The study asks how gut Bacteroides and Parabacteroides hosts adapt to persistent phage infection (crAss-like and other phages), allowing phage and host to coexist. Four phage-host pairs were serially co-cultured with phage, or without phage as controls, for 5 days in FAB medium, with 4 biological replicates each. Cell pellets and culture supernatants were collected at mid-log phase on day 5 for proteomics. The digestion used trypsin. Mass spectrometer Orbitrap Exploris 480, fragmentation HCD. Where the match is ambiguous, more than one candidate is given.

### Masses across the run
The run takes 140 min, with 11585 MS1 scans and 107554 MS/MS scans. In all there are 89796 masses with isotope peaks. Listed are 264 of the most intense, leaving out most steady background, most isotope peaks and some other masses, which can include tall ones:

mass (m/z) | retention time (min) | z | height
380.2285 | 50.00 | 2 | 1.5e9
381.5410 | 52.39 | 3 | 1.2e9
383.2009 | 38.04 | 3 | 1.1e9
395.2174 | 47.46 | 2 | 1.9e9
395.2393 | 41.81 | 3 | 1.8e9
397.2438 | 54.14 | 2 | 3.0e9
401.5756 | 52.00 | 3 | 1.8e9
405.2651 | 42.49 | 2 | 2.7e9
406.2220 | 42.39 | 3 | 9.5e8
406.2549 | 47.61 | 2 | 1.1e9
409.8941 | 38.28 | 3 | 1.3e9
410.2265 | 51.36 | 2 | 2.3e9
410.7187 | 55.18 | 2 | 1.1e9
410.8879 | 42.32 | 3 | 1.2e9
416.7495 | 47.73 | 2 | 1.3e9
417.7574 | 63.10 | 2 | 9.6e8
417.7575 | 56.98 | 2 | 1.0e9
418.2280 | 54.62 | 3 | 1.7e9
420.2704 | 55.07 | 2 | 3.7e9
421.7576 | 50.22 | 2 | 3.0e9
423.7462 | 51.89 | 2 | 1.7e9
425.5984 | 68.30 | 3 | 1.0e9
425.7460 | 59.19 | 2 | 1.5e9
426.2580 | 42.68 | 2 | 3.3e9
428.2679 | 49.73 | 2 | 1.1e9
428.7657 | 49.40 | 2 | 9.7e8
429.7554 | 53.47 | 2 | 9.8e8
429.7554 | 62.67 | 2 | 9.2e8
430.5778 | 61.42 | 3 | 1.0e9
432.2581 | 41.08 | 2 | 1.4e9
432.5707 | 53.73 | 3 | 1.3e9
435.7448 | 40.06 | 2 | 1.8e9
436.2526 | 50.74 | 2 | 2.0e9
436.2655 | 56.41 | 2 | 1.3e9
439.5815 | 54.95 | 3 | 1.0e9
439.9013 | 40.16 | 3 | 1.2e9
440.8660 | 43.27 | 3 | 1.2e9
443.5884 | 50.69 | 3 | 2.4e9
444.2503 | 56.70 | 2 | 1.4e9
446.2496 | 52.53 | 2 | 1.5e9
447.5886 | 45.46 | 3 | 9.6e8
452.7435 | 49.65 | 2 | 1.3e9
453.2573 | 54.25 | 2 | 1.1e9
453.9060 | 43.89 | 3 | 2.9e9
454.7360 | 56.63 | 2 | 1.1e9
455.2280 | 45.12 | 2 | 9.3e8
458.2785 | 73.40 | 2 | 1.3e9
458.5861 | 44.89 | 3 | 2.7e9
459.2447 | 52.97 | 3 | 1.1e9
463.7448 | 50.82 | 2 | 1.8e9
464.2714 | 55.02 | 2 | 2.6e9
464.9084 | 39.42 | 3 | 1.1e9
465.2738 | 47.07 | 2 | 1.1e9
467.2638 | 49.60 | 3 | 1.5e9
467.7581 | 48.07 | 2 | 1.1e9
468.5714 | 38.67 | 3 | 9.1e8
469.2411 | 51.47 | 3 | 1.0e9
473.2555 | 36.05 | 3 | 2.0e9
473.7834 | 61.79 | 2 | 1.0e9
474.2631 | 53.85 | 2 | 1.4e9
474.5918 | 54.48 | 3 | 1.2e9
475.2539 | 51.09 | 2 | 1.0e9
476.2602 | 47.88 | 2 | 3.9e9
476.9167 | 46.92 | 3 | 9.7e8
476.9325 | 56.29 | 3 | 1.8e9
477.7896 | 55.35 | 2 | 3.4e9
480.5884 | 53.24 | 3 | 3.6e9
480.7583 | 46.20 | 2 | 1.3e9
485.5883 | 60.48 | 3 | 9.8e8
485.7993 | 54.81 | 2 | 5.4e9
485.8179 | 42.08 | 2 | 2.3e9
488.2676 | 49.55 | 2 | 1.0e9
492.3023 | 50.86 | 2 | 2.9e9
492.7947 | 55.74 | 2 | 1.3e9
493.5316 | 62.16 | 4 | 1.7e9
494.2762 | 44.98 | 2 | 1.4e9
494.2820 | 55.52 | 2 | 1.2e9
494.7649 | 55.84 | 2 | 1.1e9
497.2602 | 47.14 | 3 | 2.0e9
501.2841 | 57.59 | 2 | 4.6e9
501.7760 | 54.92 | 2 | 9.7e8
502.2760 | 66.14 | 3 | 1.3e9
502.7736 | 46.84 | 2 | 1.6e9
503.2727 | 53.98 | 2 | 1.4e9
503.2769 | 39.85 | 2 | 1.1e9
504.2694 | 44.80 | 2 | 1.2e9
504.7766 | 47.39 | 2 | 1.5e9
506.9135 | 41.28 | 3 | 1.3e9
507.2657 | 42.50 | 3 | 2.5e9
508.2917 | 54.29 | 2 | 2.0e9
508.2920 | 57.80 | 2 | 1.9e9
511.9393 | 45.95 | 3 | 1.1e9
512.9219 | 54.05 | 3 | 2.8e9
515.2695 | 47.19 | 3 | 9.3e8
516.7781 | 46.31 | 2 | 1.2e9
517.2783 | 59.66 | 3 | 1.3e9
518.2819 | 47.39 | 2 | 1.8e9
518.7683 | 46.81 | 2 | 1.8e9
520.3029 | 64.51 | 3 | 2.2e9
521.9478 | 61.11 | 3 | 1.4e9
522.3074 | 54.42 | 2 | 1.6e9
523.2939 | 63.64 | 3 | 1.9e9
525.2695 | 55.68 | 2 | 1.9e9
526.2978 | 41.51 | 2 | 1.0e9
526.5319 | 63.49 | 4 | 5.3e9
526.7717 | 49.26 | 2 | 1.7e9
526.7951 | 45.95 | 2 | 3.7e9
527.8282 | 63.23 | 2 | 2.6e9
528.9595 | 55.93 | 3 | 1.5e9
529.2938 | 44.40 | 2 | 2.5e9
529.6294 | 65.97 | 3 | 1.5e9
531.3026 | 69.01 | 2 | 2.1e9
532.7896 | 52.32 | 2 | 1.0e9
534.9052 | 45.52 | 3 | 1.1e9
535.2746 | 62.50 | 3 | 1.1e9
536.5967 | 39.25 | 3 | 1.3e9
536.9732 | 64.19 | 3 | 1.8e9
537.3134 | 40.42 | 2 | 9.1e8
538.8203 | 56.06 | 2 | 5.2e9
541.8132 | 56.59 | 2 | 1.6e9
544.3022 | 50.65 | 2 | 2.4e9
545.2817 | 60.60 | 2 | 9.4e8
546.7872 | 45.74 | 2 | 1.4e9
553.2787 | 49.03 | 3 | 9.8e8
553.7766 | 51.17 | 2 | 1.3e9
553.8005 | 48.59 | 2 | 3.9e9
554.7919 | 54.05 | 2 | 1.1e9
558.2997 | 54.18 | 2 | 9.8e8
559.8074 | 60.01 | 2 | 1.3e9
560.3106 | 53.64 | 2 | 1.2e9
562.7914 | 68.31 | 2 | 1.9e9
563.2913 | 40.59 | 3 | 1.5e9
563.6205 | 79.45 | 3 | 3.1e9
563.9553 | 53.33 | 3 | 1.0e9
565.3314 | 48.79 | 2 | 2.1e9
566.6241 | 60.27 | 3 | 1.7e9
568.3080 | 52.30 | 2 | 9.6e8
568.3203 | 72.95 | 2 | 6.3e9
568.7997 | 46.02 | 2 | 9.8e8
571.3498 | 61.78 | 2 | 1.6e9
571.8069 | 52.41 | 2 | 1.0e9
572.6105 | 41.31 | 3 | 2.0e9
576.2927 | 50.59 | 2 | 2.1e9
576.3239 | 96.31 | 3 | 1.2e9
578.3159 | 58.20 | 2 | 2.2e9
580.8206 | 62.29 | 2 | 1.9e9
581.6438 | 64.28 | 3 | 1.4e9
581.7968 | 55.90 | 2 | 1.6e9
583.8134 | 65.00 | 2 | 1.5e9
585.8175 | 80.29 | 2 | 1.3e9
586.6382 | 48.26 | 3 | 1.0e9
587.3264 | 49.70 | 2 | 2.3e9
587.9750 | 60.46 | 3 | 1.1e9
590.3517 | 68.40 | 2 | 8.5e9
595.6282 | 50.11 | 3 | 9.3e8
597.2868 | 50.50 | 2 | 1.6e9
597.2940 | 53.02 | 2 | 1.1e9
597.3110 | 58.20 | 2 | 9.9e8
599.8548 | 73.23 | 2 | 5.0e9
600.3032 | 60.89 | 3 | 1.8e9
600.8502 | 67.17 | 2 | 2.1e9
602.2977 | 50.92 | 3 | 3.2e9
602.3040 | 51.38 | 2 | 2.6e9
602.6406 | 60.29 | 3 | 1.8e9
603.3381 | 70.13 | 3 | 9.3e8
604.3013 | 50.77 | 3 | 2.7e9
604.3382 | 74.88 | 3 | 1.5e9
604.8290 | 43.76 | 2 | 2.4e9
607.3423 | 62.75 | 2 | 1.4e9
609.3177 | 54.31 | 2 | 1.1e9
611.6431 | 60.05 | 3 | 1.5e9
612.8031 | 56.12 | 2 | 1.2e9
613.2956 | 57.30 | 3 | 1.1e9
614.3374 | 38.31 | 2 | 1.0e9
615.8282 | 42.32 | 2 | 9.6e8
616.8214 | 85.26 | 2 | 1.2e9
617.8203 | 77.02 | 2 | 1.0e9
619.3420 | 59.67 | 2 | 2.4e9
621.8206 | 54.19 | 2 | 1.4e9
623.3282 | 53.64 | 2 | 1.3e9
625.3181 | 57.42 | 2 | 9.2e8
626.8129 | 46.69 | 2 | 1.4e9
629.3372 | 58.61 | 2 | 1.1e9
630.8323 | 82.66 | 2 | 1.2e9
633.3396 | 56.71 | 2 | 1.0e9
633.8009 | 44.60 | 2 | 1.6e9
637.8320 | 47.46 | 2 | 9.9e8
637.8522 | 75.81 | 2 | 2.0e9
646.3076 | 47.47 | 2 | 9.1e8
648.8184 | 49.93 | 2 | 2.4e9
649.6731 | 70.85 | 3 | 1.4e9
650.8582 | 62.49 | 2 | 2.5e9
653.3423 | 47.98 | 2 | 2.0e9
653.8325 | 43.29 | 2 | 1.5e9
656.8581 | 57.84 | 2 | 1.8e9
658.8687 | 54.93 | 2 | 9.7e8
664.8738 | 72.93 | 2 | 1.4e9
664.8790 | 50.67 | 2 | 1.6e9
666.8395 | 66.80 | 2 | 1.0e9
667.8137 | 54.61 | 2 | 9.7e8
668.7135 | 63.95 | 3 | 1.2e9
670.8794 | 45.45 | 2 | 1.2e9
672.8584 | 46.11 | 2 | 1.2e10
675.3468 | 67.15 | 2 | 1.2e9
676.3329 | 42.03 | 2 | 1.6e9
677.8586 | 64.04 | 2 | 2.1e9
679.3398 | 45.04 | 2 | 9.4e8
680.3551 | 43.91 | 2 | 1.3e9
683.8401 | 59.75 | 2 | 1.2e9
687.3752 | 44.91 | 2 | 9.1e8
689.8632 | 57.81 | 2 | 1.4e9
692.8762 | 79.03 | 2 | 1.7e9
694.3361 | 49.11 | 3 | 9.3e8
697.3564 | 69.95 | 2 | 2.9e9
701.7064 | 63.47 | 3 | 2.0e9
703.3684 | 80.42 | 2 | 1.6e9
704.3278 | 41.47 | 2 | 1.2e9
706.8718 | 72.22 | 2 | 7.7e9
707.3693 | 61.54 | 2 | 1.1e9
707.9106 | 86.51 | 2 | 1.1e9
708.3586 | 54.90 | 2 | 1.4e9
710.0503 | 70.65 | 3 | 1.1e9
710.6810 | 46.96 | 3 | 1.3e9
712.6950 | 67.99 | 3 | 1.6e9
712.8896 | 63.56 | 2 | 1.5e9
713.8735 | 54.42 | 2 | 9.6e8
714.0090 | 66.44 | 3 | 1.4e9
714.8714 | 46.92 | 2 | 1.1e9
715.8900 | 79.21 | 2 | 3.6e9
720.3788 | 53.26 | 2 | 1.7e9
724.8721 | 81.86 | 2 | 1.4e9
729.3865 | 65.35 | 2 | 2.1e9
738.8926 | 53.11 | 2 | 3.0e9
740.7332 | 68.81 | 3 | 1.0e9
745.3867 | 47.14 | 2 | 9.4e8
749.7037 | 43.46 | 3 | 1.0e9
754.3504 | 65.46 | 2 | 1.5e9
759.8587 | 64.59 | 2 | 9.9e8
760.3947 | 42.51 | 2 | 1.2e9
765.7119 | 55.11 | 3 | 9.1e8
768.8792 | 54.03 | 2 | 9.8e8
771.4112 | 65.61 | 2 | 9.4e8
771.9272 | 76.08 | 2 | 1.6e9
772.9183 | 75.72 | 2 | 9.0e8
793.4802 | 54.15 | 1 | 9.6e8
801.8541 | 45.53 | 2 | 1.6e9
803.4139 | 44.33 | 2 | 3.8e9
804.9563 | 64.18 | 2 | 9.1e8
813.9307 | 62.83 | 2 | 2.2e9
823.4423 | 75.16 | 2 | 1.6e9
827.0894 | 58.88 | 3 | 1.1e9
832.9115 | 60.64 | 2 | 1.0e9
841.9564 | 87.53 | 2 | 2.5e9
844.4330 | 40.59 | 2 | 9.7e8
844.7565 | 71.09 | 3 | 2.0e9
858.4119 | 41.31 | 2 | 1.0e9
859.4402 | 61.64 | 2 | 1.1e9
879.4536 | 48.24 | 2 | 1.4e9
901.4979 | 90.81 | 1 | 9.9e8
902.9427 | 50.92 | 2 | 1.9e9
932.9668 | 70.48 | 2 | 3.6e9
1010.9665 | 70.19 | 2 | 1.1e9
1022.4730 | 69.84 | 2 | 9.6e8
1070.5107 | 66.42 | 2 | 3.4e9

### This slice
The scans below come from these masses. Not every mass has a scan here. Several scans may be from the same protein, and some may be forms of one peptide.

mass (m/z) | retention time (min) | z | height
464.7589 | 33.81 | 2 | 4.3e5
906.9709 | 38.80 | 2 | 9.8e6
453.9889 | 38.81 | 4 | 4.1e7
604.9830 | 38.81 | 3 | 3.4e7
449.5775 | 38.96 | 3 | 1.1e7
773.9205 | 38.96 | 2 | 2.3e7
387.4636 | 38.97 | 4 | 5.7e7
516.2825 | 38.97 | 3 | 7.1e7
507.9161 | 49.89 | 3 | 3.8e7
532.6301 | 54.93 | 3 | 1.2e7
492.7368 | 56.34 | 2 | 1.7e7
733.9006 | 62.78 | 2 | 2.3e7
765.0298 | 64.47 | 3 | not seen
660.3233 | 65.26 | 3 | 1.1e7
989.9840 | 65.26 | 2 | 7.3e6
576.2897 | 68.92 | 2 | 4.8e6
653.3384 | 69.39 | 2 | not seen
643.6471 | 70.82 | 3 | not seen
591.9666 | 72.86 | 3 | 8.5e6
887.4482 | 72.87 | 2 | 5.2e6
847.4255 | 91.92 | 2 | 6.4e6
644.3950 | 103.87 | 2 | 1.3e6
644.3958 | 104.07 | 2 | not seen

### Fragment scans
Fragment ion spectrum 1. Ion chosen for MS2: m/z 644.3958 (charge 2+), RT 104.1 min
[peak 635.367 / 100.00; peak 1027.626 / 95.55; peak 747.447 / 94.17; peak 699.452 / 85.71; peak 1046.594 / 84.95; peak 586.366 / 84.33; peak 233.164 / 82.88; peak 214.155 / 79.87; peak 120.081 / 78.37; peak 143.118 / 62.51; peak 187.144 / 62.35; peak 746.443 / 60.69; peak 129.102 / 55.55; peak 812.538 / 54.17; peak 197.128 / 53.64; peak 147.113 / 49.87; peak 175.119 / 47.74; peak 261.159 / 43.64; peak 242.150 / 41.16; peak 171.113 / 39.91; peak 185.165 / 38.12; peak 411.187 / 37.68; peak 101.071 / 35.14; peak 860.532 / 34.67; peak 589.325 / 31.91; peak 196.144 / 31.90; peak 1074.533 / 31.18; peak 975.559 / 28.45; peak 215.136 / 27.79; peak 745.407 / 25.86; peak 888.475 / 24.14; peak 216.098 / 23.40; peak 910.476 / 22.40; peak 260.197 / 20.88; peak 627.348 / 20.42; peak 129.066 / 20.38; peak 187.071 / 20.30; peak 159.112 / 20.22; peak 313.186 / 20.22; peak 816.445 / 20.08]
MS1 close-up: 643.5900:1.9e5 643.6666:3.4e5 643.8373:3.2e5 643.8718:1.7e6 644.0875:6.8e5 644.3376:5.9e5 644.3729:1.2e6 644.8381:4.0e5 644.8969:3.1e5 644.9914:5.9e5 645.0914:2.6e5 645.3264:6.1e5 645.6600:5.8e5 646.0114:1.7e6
Assignment: IFSQLIGQLIR
Assignment confidence: 99%
Runners-up: none in contention
Annotated peaks:
imm. Q	101.071
imm. F	120.081
y1+	175.119
a2+	233.164
b2+	261.159
y5+	586.366
y6+	699.452
y7+	812.538
y9+	1027.626

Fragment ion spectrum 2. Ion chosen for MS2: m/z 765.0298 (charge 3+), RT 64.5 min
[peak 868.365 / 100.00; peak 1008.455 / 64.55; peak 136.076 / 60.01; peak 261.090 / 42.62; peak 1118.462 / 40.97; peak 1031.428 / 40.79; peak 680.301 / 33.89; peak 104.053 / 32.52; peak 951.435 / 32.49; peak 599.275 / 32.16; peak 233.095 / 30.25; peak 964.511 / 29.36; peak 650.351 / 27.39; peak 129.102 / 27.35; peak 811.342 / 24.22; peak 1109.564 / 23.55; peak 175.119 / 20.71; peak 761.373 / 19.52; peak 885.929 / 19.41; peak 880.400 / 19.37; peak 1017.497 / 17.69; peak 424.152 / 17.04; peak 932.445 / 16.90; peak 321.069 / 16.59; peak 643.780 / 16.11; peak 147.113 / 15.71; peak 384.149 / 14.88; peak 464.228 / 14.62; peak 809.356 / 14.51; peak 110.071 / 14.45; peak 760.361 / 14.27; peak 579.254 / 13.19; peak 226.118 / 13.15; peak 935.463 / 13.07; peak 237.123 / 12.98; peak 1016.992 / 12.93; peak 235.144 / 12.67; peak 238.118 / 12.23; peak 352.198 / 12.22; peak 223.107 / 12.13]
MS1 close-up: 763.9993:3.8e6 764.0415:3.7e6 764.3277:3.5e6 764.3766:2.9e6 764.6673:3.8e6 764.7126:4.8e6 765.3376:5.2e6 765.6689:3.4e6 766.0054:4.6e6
Assignment: MEYVEGTNEYISVQPDYKK
Assignment confidence: 90%
Runners-up: none in contention
Annotated peaks:
imm. M	104.053
y1-H2O+	129.102
imm. Y	136.076
y1+	147.113
a2+	233.095
b2+	261.090
b3+	424.152
y5+	650.351
y15++	885.929
y16++	935.463
y8+	964.511
y17++	1016.992
y17++ 13C	1017.497
Probably mixed in: TLHPDNMAAGPASYGMTDTMGR (3+, m/z 765.33): y1+ 175.119, b3+ 352.198, y4+ 464.228, y5+ 579.254, y6+ 680.301, b7+ 809.356, y7+ 811.342, y8+ 868.365, b8+ 880.400, b9+ 951.435, b10+ 1008.455, y9+ 1031.428, y10+ 1118.462

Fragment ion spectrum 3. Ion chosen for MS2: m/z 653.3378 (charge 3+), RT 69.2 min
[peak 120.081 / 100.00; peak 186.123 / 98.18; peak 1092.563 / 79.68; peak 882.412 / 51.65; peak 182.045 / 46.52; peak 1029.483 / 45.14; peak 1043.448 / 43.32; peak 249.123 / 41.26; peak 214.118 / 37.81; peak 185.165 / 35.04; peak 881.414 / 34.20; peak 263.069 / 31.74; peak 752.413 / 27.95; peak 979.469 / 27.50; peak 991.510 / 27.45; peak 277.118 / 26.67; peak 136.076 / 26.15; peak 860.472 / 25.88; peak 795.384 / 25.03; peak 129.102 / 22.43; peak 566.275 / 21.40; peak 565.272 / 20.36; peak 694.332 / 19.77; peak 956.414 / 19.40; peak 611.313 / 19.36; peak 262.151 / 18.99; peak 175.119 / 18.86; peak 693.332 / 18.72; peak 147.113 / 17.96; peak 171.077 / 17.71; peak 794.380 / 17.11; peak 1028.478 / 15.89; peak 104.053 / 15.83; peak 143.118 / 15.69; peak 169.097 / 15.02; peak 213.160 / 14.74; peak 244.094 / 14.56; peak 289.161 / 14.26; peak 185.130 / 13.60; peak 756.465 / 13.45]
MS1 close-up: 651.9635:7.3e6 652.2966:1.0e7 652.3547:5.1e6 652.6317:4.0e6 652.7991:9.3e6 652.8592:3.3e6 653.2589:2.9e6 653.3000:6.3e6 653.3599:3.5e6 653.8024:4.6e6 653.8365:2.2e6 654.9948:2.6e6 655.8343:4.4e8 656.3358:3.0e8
Assignment: unassigned

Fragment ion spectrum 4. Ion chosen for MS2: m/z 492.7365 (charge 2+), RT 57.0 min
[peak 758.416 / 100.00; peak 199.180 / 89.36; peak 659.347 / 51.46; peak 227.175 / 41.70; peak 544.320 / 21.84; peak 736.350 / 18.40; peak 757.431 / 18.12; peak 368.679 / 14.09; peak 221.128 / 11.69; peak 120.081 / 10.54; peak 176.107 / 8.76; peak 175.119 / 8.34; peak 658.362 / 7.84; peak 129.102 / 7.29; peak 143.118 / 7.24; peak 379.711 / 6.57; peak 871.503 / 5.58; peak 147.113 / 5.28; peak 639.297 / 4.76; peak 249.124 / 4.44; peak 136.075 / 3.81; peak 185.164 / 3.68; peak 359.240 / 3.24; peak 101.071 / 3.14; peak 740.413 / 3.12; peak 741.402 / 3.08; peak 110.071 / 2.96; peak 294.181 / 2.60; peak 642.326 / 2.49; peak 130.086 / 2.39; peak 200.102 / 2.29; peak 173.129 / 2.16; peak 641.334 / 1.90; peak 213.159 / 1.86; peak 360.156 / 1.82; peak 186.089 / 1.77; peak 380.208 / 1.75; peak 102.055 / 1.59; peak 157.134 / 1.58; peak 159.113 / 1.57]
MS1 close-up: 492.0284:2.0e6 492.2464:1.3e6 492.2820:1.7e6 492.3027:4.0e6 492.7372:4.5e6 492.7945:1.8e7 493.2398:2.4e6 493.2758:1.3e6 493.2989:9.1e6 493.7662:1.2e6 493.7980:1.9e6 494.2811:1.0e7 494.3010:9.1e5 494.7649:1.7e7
Assignment: FTPFDTEK
Assignment confidence: 90%
Runners-up: none in contention
Annotated peaks:
imm. E	102.055
imm. F	120.081
y1-H2O+	129.102
y1-NH3+	130.086
y1+	147.113
a2+	221.128
b2+	249.124
y6++	368.679
y5+	639.297
y6+	736.350

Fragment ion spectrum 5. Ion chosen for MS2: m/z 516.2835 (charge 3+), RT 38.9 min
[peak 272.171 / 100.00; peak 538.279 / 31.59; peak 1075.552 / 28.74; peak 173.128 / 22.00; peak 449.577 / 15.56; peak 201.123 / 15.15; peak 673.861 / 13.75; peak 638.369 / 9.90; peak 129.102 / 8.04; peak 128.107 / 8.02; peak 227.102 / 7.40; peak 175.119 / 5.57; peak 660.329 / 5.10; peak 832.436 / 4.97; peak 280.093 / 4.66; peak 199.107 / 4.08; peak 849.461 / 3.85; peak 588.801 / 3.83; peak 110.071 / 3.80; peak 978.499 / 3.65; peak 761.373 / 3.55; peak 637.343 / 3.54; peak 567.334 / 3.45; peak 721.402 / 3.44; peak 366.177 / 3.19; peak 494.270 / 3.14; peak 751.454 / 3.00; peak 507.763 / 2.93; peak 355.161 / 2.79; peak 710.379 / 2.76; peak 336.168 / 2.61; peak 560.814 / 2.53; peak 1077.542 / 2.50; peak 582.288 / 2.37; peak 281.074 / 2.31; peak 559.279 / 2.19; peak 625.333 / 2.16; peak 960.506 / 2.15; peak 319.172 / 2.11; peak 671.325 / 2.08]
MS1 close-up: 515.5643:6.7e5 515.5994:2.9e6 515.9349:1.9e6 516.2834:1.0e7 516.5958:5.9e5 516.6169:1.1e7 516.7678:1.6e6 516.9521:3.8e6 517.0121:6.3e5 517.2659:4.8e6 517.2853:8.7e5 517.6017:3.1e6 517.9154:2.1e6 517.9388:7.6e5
Assignment: VTPEQGAVKHIDPR
Assignment confidence: 90%
Runners-up: none in contention
Annotated peaks:
imm. H	110.071
a2+	173.128
y1+	175.119
int TP	199.107
b2+	201.123
int PE	227.102
y2+	272.171
y5++	319.172
int PEQ	355.161
int HID	366.177
y12+++	449.577
int KHID	494.270
y10++	560.814
int PEQGAV	582.288
y11++	625.333
y5+	637.343
y12++	673.861
Probably mixed in: VGRNPM(+15.99)ITTEAPSR (3+, m/z 515.60): y5+ 559.279, y6+ 660.329, b6+ 671.325, y7+ 761.373

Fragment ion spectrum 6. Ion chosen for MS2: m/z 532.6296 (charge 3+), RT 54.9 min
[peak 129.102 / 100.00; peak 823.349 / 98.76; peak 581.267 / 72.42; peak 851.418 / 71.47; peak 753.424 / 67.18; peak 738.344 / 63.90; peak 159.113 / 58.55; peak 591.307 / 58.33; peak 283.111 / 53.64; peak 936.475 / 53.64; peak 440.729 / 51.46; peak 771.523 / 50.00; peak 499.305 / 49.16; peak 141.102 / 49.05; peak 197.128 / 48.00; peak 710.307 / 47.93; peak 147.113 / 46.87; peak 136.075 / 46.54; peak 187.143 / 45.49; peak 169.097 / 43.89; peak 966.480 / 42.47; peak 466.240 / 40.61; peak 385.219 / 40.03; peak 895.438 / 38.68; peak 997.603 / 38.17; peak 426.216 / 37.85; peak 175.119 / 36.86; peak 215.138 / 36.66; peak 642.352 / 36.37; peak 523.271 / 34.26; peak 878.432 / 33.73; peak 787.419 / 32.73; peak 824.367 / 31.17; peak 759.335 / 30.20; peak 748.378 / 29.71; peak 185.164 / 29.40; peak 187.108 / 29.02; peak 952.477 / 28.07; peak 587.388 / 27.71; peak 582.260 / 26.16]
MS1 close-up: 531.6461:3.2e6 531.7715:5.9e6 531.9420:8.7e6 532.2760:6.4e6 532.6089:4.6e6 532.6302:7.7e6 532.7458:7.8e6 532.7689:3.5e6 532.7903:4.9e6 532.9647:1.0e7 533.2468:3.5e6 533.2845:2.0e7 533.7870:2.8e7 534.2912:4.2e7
Assignment: QALN(+0.98)GNPEALVNVKK
Assignment confidence: 55%
Runners-up: QALNGN(+0.98)PEALVNVKK 30%
Same sequence; the site is what is uncertain.
Annotated peaks (first sequence):
y1-H2O+	129.102
y1+	147.113
y9++	499.305
b6-H2O+	581.267
y5+	587.388
y12++	642.352
y9+	997.603

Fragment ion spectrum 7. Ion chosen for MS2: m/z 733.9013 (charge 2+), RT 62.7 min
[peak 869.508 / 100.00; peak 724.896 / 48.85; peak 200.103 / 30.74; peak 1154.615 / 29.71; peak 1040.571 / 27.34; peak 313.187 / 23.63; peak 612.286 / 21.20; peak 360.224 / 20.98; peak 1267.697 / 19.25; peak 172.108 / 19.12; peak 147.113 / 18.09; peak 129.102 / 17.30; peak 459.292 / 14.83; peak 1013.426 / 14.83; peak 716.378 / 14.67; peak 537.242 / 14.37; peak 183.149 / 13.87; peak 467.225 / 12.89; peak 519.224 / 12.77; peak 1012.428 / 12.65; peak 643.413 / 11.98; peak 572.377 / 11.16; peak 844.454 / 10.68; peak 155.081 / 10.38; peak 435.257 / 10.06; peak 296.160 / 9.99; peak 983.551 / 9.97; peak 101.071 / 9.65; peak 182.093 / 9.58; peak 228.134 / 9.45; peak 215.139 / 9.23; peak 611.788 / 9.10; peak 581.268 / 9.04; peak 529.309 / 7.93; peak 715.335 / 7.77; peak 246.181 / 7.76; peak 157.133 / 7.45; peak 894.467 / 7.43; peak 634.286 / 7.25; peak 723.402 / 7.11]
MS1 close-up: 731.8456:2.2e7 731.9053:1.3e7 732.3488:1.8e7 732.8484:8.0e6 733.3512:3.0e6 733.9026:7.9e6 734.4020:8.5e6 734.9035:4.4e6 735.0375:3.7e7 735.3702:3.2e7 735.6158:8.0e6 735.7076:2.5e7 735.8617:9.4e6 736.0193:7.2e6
Assignment: QALNGNPEALVNVK
Assignment confidence: 99%
Runners-up: none in contention
Annotated peaks:
a1+	101.071
y1-H2O+	129.102
y1+	147.113
a2+	172.108
b2-H2O+	182.093
b2+	200.103
int LN	228.134
y2+	246.181
b3-NH3+	296.160
b3+	313.187
y3+	360.224
y8++	435.257
y4+	459.292
b5-NH3+	467.225
y5+	572.377
b6-NH3+	581.268
y6+	643.413
prec-H2O++	724.896
y8+	869.508
y9+	983.551
y10+	1040.571
y11+	1154.615
y12+	1267.697

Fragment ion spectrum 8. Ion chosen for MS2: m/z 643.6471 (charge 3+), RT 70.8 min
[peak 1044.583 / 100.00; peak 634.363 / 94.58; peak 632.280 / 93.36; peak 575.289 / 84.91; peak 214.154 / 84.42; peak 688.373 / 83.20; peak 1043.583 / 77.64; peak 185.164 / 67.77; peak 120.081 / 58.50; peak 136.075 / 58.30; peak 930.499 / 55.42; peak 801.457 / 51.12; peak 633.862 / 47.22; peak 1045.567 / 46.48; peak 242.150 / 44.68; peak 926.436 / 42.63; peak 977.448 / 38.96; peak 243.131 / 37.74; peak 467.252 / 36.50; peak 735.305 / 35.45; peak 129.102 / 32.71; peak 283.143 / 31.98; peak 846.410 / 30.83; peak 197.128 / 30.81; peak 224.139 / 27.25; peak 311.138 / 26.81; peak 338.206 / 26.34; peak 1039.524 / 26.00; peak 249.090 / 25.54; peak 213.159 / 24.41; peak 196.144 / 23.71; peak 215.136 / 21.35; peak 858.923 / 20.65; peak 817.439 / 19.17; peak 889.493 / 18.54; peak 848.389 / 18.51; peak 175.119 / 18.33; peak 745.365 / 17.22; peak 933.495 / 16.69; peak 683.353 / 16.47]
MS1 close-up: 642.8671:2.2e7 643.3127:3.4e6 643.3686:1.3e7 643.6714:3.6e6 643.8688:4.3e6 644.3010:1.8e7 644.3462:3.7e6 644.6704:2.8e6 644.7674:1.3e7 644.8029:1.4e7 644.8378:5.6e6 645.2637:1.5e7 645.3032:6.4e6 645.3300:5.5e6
Assignment: FGGIDKEGIYIDENAMR picked at isotope +1
Assignment confidence: 60%
Runners-up: none in contention
Annotated peaks:
imm. F	120.081
imm. Y	136.075
y1+	175.119
y6+	735.305
y7+	848.389

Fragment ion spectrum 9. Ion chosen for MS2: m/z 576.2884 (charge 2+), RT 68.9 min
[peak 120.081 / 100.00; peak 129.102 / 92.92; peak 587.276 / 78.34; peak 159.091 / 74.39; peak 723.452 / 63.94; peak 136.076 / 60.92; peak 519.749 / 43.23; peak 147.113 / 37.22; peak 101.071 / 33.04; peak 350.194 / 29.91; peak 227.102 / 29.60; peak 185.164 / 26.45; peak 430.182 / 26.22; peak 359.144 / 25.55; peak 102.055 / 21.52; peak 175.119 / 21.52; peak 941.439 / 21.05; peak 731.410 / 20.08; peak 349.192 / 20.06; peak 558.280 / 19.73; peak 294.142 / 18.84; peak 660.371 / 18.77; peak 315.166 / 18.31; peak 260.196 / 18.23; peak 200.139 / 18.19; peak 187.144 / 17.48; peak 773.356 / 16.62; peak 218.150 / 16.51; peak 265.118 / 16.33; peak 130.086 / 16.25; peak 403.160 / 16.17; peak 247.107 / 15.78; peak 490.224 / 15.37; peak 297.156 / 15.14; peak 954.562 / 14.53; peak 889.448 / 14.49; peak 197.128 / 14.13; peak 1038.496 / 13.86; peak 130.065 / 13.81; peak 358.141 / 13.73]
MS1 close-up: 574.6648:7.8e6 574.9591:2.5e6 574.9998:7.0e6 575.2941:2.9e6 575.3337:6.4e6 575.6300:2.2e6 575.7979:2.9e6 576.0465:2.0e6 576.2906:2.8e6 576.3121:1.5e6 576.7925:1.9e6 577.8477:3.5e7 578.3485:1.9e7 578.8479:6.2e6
Assignment: EYQAWVDIK
Assignment confidence: 85%
Runners-up: none in contention
Annotated peaks:
imm. Q	101.071
a1+	102.055
y1-H2O+	129.102
y1-NH3+	130.086
imm. Y	136.076
y1+	147.113
imm. W	159.091
y2+	260.196
a2+	265.118
b3-H2O+	403.160
y5+	660.371
y6+	731.410

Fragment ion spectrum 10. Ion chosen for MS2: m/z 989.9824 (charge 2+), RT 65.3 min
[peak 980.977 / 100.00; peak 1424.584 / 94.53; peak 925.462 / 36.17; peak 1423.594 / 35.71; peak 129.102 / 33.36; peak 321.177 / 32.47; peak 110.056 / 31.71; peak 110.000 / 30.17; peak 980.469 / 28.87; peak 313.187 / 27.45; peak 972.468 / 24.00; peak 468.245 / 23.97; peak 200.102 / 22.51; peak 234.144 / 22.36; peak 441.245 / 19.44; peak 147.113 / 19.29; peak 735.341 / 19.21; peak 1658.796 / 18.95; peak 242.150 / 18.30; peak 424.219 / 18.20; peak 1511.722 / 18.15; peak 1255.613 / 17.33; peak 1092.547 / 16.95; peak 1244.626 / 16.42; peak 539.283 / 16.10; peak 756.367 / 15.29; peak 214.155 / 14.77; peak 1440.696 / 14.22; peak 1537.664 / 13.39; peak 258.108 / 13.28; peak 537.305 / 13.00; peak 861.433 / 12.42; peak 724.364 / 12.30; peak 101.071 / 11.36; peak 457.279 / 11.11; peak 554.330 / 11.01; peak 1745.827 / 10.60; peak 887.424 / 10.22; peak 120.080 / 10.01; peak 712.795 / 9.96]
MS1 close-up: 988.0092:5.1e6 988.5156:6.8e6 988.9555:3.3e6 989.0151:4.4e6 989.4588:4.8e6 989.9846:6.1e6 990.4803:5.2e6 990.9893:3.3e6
Assignment: EQYGTRPLFYGQAFSSK
Assignment confidence: 99%
Runners-up: none in contention
Annotated peaks:
imm. Q	101.071
imm. F	120.080
y1-H2O+	129.102
y1+	147.113
int QA	200.102
y2+	234.144
b2+	258.108
y3+	321.177
y4+	468.245
y5+	539.283
y7+	724.364
b6+	735.341
b13++	756.367
y15++	861.433
y8+	887.424
y16++	925.462
prec-H2O++	980.977
b9+	1092.547
y11+	1244.626
b10+	1255.613
b12+	1440.696
b13+	1511.722
b14+	1658.796
b15+	1745.827

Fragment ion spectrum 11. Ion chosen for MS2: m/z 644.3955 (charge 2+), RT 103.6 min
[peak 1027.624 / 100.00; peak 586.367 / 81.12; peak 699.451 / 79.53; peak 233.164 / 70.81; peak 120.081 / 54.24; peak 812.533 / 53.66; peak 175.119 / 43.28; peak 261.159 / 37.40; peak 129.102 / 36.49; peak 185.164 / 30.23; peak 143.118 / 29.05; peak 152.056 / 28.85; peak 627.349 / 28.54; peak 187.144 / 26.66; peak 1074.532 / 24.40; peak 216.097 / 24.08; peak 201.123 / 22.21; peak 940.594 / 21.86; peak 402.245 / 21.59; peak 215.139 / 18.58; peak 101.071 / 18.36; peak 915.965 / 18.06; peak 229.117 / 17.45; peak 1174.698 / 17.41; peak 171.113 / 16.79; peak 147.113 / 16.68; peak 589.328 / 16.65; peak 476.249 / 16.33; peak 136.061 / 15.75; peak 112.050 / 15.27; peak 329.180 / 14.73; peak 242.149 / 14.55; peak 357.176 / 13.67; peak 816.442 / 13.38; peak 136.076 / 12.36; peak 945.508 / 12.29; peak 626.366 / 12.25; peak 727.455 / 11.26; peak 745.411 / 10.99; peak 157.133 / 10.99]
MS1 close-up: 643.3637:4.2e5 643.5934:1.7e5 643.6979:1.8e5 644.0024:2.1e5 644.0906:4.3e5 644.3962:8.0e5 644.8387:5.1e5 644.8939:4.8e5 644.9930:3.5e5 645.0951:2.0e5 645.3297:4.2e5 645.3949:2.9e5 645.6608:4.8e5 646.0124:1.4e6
Same precursor as scan 1 and at about the same time. Recurring here: scan 1's b2+, y1+, y5+, y6+, y7+ and y9+.
Assignment: IFSQLIGQLIR
Assignment confidence: 99%
Runners-up: none in contention
Annotated peaks:
imm. Q	101.071
imm. F	120.081
int IG-CO	143.118
int IG	171.113
y1+	175.119
int SQ	216.097
a2+	233.164
int QL	242.149
b2+	261.159
int SQL	329.180
b4+	476.249
y5+	586.367
b5+	589.328
y6+	699.451
y7+	812.533
y8+	940.594
y9+	1027.624
y10+	1174.698

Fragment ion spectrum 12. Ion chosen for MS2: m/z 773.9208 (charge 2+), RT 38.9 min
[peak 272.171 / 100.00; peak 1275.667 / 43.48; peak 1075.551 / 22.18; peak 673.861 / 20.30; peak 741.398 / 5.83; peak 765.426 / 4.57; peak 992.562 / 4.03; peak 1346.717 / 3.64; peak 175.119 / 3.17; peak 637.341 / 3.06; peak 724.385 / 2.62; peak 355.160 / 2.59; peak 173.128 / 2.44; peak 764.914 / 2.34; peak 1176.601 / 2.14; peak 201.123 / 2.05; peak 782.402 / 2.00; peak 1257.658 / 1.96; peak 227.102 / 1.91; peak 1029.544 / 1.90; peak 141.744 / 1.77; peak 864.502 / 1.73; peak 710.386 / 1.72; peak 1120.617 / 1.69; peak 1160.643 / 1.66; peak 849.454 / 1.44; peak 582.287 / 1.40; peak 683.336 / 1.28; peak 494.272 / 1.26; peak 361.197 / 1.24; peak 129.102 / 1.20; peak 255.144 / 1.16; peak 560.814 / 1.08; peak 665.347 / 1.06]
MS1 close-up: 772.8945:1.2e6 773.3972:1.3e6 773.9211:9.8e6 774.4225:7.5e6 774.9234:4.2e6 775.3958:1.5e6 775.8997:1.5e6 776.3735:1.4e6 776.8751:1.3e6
Same neutral mass as scan 5, in a different charge state and at about the same time. Recurring here: that scan's b2+, y1+, y2+, y5+, y10++ and y12++.
Assignment: VTPEQGAVKHIDPR
Assignment confidence: 99%
Runners-up: none in contention
Annotated peaks:
a2+	173.128
y1+	175.119
b2+	201.123
int PE	227.102
y2-NH3+	255.144
y2+	272.171
int PEQ	355.160
int KHID	494.272
y10++	560.814
int PEQGAV	582.287
y5+	637.341
y12-NH3++	665.347
y12++	673.861
b7+	683.336
y13++	724.385
prec-H2O++	764.914
b8+	782.402
y7+	864.502
y9+	992.562
b10-H2O+	1029.544
y10+	1120.617
b11+	1160.643
b12-H2O+	1257.658
b12+	1275.667
y12+	1346.717

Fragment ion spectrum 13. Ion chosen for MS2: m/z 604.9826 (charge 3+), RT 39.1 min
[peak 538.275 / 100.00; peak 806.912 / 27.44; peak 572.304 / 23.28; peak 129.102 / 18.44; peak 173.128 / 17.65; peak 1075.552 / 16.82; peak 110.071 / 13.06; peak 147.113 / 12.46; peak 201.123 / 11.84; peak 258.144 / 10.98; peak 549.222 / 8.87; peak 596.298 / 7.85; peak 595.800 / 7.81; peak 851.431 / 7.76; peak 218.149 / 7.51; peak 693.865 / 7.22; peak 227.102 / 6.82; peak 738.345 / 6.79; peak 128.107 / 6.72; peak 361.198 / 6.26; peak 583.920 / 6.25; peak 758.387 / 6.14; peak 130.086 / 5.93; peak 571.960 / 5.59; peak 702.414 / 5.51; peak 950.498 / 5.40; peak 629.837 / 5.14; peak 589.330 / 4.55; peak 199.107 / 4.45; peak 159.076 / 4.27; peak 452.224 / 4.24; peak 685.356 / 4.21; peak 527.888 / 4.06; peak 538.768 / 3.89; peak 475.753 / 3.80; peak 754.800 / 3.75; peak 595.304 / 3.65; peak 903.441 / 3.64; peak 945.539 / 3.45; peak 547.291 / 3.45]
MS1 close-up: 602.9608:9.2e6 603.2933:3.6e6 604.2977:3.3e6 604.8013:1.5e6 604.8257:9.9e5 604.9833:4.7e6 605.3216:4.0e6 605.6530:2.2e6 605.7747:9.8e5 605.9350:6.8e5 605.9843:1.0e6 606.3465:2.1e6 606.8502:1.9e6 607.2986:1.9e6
Compared with scan 5, this peptide measures about 266.10 Da heavier. The peaks in common include scan 5's b2+. Moved by the same mass, divided by the ion's charge: that scan's y2+ to 538.275 (y4+ here), y5+ to 903.441 (y7+ here), y5++ to 452.224 (y7++ here), y10++ to 693.865 (y12++ here), y11++ to 758.387 (y13++ here).
Assignment: VTPEQGAVKHIDPRHE
Assignment confidence: 90%
Runners-up: none in contention
Annotated peaks:
imm. H	110.071
a2+	173.128
int TP	199.107
b2+	201.123
int PE	227.102
y7++	452.224
y4+	538.275
y15+++	571.960
y11++	629.837
y12-NH3++	685.356
y12++	693.865
y13++	758.387
y14++	806.912
y7+	903.441

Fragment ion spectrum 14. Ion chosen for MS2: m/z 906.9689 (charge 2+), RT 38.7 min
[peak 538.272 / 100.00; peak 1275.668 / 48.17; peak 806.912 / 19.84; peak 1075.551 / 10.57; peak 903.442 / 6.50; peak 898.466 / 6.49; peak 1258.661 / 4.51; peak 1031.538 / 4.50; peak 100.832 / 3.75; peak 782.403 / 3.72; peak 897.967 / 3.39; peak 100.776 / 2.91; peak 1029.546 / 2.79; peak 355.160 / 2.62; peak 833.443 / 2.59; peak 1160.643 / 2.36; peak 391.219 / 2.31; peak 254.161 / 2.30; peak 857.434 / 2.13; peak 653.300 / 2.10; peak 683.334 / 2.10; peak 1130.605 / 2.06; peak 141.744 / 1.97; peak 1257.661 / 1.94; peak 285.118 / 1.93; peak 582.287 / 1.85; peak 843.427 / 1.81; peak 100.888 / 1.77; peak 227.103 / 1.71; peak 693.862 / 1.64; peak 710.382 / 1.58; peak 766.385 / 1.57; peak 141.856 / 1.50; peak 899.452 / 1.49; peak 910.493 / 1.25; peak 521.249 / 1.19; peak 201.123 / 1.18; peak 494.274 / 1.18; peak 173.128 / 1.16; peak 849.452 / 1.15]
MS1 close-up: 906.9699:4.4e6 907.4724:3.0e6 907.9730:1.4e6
Same neutral mass as scan 13, in a different charge state and at about the same time. Shared peaks include that scan's b2+, y4+, y7+, y12++ and y14++.
Assignment: VTPEQGAVKHIDPRHE
Assignment confidence: 99%
Runners-up: none in contention
Annotated peaks:
a2+	173.128
b2+	201.123
int PE	227.103
int PR	254.161
y2+	285.118
int PEQ	355.160
int PRH	391.219
int KHID	494.274
y4-NH3+	521.249
y4+	538.272
int PEQGAV	582.287
y5+	653.300
b7+	683.334
y12++	693.862
y6+	766.385
b8+	782.403
y14++	806.912
b15++	833.443
y15++	857.434
prec-H2O++	897.967
prec-H2O++ 13C	898.466
y7+	903.442
b9+	910.493
b10-H2O+	1029.546
y8+	1031.538
y9+	1130.605
b11+	1160.643
b12-H2O+	1257.661
y11+	1258.661
b12+	1275.668

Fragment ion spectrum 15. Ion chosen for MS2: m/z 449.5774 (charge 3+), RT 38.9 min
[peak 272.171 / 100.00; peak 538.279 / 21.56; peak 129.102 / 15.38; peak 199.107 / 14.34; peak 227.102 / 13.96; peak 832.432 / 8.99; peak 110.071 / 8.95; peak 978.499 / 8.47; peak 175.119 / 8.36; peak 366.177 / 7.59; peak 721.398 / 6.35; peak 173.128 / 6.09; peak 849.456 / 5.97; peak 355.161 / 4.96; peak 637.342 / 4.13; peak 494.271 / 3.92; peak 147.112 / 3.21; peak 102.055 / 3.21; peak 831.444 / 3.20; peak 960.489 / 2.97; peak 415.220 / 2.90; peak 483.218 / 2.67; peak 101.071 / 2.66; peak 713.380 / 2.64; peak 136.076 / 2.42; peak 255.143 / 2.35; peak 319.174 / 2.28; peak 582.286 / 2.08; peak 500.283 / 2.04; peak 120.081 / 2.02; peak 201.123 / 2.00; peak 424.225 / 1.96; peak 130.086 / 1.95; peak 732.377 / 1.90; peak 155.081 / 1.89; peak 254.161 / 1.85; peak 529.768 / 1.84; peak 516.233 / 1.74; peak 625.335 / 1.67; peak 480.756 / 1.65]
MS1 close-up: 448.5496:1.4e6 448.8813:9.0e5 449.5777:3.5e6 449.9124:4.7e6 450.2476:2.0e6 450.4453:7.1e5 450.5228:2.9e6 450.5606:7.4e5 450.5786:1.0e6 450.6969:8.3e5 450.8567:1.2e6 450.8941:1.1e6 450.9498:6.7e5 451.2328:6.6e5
Relative to scan 12, the neutral mass is about 200.12 Da lighter. The two peak together, so the shorter may have broken off the longer in the ion source. Shared peaks include scan 12's y1+, y2+ and y5+. Shifted by that mass: that scan's b7+ to 483.218 (b5+ here), b8+ to 582.286 (b6+ here).
Assignment: PEQGAVKHIDPR
Assignment confidence: 99%
Runners-up: none in contention
Annotated peaks:
imm. Q	101.071
imm. E	102.055
imm. H	110.071
y1+	175.119
a2+	199.107
b2+	227.102
y2-H2O+	254.161
y2-NH3+	255.143
y2+	272.171
y5++	319.174
b3+	355.161
int HID	366.177
b8-H2O++	415.220
b8++	424.225
b5+	483.218
int KHID	494.271
y4+	500.283
b10-NH3++	529.768
b10++	538.279
b6+	582.286
y11++	625.335
y5+	637.342

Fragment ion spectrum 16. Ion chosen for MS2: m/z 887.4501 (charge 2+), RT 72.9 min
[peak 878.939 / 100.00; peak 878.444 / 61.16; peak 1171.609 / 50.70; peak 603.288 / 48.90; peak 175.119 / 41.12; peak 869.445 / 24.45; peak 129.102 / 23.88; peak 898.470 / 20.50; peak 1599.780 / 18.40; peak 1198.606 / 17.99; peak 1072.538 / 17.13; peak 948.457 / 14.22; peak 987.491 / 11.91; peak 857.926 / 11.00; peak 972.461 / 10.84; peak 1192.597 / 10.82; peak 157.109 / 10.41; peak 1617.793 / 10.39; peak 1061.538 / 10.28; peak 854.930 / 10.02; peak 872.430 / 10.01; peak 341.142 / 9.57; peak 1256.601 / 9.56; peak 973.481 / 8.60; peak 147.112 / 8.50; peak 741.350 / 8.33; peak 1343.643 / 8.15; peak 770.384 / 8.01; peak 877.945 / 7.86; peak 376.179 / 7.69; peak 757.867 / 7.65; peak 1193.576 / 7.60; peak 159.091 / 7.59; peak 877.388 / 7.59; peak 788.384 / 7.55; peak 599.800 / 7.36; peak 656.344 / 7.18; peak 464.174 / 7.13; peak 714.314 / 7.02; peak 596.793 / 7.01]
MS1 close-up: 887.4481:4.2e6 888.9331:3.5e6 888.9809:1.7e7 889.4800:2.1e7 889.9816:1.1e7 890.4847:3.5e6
Assignment: RPAYDSPSLPITWDR
Assignment confidence: 90%
Runners-up: none in contention
Annotated peaks:
y1-H2O+	157.109
imm. W	159.091
y1+	175.119
b5+	603.288
y6-NH3+	770.384
prec-H2O++	878.444
prec-NH3++	878.939
b9+	987.491
y10+	1171.609
b14+	1599.780
y14+	1617.793

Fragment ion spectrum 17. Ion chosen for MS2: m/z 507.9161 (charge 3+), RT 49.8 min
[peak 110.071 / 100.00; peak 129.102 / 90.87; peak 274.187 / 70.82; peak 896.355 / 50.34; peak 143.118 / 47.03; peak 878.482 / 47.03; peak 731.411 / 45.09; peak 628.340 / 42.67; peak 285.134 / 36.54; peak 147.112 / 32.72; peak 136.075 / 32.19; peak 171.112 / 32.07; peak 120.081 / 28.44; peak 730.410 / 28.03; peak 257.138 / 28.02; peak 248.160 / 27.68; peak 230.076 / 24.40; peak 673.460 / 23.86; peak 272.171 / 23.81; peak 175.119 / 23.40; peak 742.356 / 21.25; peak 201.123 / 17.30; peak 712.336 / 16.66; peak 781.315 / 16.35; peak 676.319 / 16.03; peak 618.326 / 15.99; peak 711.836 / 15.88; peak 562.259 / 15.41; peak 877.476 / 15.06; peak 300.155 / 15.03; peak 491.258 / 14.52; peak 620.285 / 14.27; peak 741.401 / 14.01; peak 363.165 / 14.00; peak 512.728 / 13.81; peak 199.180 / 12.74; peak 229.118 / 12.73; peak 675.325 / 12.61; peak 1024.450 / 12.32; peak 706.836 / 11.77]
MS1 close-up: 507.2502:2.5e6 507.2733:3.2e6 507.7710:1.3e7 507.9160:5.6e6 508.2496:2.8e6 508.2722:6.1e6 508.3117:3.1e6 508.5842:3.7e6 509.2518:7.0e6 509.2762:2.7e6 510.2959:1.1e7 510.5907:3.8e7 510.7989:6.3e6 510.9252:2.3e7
Assignment: VALDVKDGYC(+57.02)EPR
Assignment confidence: 99%
Runners-up: none in contention
Annotated peaks:
imm. Y	136.075
a2+	143.118
b2+	171.112
y1+	175.119
y2+	272.171
int ALD	300.155
y8++	512.728
y9++	562.259
y11++	676.319
y12++	711.836
y12++ 13C	712.336
y7+	896.355
y8+	1024.450

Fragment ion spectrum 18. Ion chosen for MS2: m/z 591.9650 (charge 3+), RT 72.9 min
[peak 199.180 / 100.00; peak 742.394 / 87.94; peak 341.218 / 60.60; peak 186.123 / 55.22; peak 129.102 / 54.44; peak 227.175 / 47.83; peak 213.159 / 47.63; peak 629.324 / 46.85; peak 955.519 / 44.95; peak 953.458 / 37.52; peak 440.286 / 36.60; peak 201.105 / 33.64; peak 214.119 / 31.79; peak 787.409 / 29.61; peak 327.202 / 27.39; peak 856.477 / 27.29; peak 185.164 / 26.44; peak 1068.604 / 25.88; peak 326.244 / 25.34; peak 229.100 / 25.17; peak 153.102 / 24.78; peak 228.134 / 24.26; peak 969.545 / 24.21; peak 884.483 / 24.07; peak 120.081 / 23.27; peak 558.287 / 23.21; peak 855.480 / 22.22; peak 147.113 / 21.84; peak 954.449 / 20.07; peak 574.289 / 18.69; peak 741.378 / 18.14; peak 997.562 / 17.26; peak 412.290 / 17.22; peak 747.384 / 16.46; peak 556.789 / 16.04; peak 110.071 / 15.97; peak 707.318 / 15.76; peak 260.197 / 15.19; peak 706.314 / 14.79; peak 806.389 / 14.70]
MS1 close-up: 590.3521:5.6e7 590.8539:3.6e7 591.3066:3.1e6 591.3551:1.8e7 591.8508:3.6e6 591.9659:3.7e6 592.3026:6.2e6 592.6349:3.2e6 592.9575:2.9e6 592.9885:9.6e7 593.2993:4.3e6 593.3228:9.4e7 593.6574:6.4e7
Assignment: RPAYDSPSLPITWDR
Assignment confidence: 60%
Runners-up: KAEKIDMEAAGEAPANK picked at isotope +1 5%
More than one sequence is compatible with the scan.
Annotated peaks (first sequence):
y6+	787.409

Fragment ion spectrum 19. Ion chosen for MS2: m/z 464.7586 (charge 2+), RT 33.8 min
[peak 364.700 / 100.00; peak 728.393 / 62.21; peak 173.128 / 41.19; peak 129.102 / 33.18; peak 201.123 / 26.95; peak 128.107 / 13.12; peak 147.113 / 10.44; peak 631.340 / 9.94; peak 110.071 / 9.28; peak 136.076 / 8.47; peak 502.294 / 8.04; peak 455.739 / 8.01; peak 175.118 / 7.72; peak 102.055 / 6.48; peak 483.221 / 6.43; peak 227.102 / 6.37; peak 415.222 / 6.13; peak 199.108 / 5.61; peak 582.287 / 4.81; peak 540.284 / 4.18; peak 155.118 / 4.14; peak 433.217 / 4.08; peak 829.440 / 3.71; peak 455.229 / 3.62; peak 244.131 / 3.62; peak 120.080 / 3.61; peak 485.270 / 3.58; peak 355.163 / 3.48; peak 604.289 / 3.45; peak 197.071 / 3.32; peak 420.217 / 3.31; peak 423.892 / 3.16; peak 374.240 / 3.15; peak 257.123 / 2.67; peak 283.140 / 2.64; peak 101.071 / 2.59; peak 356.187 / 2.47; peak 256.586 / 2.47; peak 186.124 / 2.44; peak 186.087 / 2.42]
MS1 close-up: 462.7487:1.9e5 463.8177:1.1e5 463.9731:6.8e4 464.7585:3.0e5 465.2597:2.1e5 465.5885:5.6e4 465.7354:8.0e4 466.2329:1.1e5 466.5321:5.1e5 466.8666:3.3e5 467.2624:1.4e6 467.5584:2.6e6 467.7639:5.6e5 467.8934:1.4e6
Relative to scan 12, this peptide measures about 618.32 Da lighter. The peaks in common include scan 12's b2+. Moved by the same mass, divided by the ion's charge: scan 12's y9+ to 374.240 (y4+ here), y10+ to 502.294 (y5+ here), y12+ to 728.393 (y7+ here), y12++ to 364.700 (y7++ here), y13++ to 415.222 (y8++ here).
Assignment: VTPEQGAVK
Assignment confidence: 99%
Runners-up: none in contention
Annotated peaks:
imm. Q	101.071
imm. E	102.055
y1-H2O+	129.102
y1+	147.113
a2+	173.128
int QG	186.087
int TP	199.108
b2+	201.123
int PE	227.102
int QGA	257.123
int PEQ	355.163
y7-NH3++	356.187
y7++	364.700
y4+	374.240
y8++	415.222
int PEQGA	483.221
y5-NH3+	485.270
y5+	502.294
int PEQGAV	582.287
y6+	631.340
y7+	728.393
y8+	829.440

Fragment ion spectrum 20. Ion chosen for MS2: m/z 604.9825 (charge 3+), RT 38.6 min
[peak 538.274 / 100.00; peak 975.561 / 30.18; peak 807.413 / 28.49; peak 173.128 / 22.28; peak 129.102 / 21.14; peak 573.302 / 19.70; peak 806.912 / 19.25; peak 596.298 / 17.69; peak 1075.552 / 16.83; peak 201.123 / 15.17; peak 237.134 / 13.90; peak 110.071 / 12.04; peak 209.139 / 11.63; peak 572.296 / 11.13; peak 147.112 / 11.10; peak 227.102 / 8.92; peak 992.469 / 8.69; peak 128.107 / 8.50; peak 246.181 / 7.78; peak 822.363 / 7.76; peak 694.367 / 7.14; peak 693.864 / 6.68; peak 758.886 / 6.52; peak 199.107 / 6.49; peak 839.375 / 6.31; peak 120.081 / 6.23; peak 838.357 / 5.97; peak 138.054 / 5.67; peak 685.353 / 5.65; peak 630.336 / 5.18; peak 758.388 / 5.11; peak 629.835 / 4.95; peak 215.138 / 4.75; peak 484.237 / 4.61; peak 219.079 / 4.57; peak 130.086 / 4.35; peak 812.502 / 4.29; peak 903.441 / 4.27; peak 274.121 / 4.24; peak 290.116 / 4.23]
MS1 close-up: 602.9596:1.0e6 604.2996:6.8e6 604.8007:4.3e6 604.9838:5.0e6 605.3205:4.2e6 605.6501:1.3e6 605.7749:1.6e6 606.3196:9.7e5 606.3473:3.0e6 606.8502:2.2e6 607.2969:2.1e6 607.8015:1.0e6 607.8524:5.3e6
The same precursor as scan 13 and at about the same time. The peaks in common include that scan's b2+, y4+, y7+, y11++, y12++, y13++ and y14++.
Assignment: VTPEQGAVKHIDPRHE
Assignment confidence: 90%
Runners-up: none in contention
Annotated peaks:
imm. H	110.071
a2+	173.128
b2+	201.123
y4+	538.274
y11++	629.835
y11++ 13C	630.336
y12-NH3++	685.353
y12++	693.864
y12++ 13C	694.367
y13++	758.388
y13++ 13C	758.886
y14++	806.912
y14++ 13C	807.413
y7+	903.441

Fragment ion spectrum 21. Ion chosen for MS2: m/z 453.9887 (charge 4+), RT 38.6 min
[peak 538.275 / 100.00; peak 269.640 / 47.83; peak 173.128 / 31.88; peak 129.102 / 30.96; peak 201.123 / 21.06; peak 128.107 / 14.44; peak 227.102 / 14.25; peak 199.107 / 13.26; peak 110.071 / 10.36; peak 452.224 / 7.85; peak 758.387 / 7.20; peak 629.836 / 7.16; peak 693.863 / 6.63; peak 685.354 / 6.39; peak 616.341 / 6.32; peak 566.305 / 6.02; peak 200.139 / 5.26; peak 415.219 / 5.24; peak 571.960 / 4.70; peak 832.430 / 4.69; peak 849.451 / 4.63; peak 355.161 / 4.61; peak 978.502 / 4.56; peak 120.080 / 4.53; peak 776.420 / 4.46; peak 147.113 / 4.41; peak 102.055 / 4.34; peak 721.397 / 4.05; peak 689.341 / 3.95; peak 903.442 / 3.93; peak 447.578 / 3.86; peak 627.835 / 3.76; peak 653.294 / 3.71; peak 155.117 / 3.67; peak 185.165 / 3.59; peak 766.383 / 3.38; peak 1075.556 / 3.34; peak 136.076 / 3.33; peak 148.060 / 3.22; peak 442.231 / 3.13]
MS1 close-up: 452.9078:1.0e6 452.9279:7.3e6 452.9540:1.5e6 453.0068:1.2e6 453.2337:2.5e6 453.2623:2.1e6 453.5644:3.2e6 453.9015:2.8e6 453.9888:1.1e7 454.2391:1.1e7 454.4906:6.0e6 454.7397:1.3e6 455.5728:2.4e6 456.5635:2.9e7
The same neutral mass as scan 20, in a different charge state and at about the same time. Shared peaks include that scan's b2+, y4+, y7+, y11++, y12++ and y13++.
Assignment: VTPEQGAVKHIDPRHE
Assignment confidence: 99%
Runners-up: none in contention
Annotated peaks:
imm. E	102.055
imm. H	110.071
y1+	148.060
a2+	173.128
int TP	199.107
b2+	201.123
int PE	227.102
y4++	269.640
int PEQ	355.161
y7++	452.224
y4+	538.275
y15+++	571.960
y11++	629.836
y5+	653.294
y12-NH3++	685.354
y12++	693.863
y13++	758.387
y6+	766.383
y7+	903.442

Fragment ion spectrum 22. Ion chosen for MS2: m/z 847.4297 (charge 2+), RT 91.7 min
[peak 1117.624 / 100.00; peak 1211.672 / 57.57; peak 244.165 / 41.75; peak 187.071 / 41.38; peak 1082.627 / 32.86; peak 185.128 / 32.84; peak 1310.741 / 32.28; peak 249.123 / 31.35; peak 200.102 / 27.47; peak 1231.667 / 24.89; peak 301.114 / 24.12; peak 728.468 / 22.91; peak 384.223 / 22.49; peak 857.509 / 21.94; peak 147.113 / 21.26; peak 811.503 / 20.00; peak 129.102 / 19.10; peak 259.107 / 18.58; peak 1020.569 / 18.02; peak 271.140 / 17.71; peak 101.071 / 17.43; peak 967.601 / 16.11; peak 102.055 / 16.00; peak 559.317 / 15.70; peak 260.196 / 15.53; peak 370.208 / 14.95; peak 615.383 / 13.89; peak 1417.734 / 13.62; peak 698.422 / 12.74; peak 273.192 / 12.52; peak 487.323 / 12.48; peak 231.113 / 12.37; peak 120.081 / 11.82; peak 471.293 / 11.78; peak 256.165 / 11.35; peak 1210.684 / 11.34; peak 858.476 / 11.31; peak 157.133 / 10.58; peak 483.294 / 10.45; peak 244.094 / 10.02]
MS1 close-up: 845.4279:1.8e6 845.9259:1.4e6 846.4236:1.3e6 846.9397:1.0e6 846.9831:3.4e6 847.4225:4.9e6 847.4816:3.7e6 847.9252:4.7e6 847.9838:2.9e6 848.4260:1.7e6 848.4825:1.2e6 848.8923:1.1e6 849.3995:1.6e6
Assignment: EFGENPYELQNILK
Assignment confidence: 90%
Runners-up: none in contention
Annotated peaks:
imm. Q	101.071
a1+	102.055
imm. F	120.081
y1-H2O+	129.102
y1+	147.113
int GE	187.071
int EN	244.094
a2+	249.123
b2-H2O+	259.107
y2+	260.196
int GEN	301.114
y4+	487.323
y9++	559.317
y5+	615.383
y6+	728.468
y7+	857.509
y8+	1020.569
y9+	1117.624
y10+	1231.667
y12+	1417.734
Probably mixed in: IAAQVENGVLNINLPK (2+, m/z 846.98): b2+ 185.128, y2+ 244.165, b3+ 256.165, b4+ 384.223, y4+ 471.293, b5+ 483.294, y6+ 698.422, y7+ 811.503, y11+ 1210.684

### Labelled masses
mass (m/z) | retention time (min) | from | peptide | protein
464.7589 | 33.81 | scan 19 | VTPEQGAVK | NIF system FeS cluster assembly NifU N-terminal domain-containing protein (A0A139LRU6)
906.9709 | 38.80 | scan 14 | VTPEQGAVKHIDPRHE | NIF system FeS cluster assembly NifU N-terminal domain-containing protein (A0A139LRU6)
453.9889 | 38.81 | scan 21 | VTPEQGAVKHIDPRHE | NIF system FeS cluster assembly NifU N-terminal domain-containing protein (A0A139LRU6)
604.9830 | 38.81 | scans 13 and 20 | VTPEQGAVKHIDPRHE | NIF system FeS cluster assembly NifU N-terminal domain-containing protein (A0A139LRU6)
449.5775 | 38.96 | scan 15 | PEQGAVKHIDPR | NIF system FeS cluster assembly NifU N-terminal domain-containing protein (A0A139LRU6)
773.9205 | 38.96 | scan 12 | VTPEQGAVKHIDPR | NIF system FeS cluster assembly NifU N-terminal domain-containing protein (A0A139LRU6)
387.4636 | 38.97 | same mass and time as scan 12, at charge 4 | VTPEQGAVKHIDPR | NIF system FeS cluster assembly NifU N-terminal domain-containing protein (A0A139LRU6)
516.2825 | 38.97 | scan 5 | VTPEQGAVKHIDPR | NIF system FeS cluster assembly NifU N-terminal domain-containing protein (A0A139LRU6)
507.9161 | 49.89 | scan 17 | VALDVKDGYC(+57.02)EPR | DUF2723 domain-containing protein (A0AAQ0LRB3)
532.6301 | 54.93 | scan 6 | QALN(+0.98)GNPEALVNVKK (site uncertain) | DUF2723 domain-containing protein (A0AAQ0LRB3)
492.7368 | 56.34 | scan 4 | FTPFDTEK | DUF2723 domain-containing protein (A0AAQ0LRB3)
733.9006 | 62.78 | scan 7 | QALNGNPEALVNVK | DUF2723 domain-containing protein (A0AAQ0LRB3)
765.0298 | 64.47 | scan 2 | MEYVEGTNEYISVQPDYKK | DUF2723 domain-containing protein (A0AAQ0LRB3)
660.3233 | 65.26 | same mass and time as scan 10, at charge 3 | EQYGTRPLFYGQAFSSK | DUF2723 domain-containing protein (A0AAQ0LRB3)
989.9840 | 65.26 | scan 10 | EQYGTRPLFYGQAFSSK | DUF2723 domain-containing protein (A0AAQ0LRB3)
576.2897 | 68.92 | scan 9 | EYQAWVDIK | DUF2723 domain-containing protein (A0AAQ0LRB3)
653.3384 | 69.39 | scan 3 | no label | -
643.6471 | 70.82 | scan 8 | FGGIDKEGIYIDENAMR picked at isotope +1 (uncertain) | DUF2723 domain-containing protein (A0AAQ0LRB3), if the peptide is right
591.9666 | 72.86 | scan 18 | RPAYDSPSLPITWDR (uncertain) | DUF2723 domain-containing protein (A0AAQ0LRB3), if the peptide is right
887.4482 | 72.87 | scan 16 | RPAYDSPSLPITWDR | DUF2723 domain-containing protein (A0AAQ0LRB3)
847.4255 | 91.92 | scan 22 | EFGENPYELQNILK | DUF2723 domain-containing protein (A0AAQ0LRB3)
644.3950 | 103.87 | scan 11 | IFSQLIGQLIR | DUF2723 domain-containing protein (A0AAQ0LRB3)
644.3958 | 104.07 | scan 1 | IFSQLIGQLIR | DUF2723 domain-containing protein (A0AAQ0LRB3)

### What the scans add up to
- Scans 1, 2, 4, 6, 7, 9, 10, 11, 16, 17 and 22: 10 peptides of DUF2723 domain-containing protein (DWX27_14755, A0AAQ0LRB3, Bacteroides intestinalis). These scans cover residues 394-423, 473-481, 758-791, 803-831, 931-938 and 982-992 of its 1114 residues. Scans 8 and 18 may belong here too.
- Scans 5, 12, 13, 14, 15, 19, 20 and 21: 4 peptides of NIF system FeS cluster assembly NifU N-terminal domain-containing protein (HMPREF2531_00986, A0A139LRU6, Bacteroides intestinalis). These scans cover residues 218-233 of its 233 residues.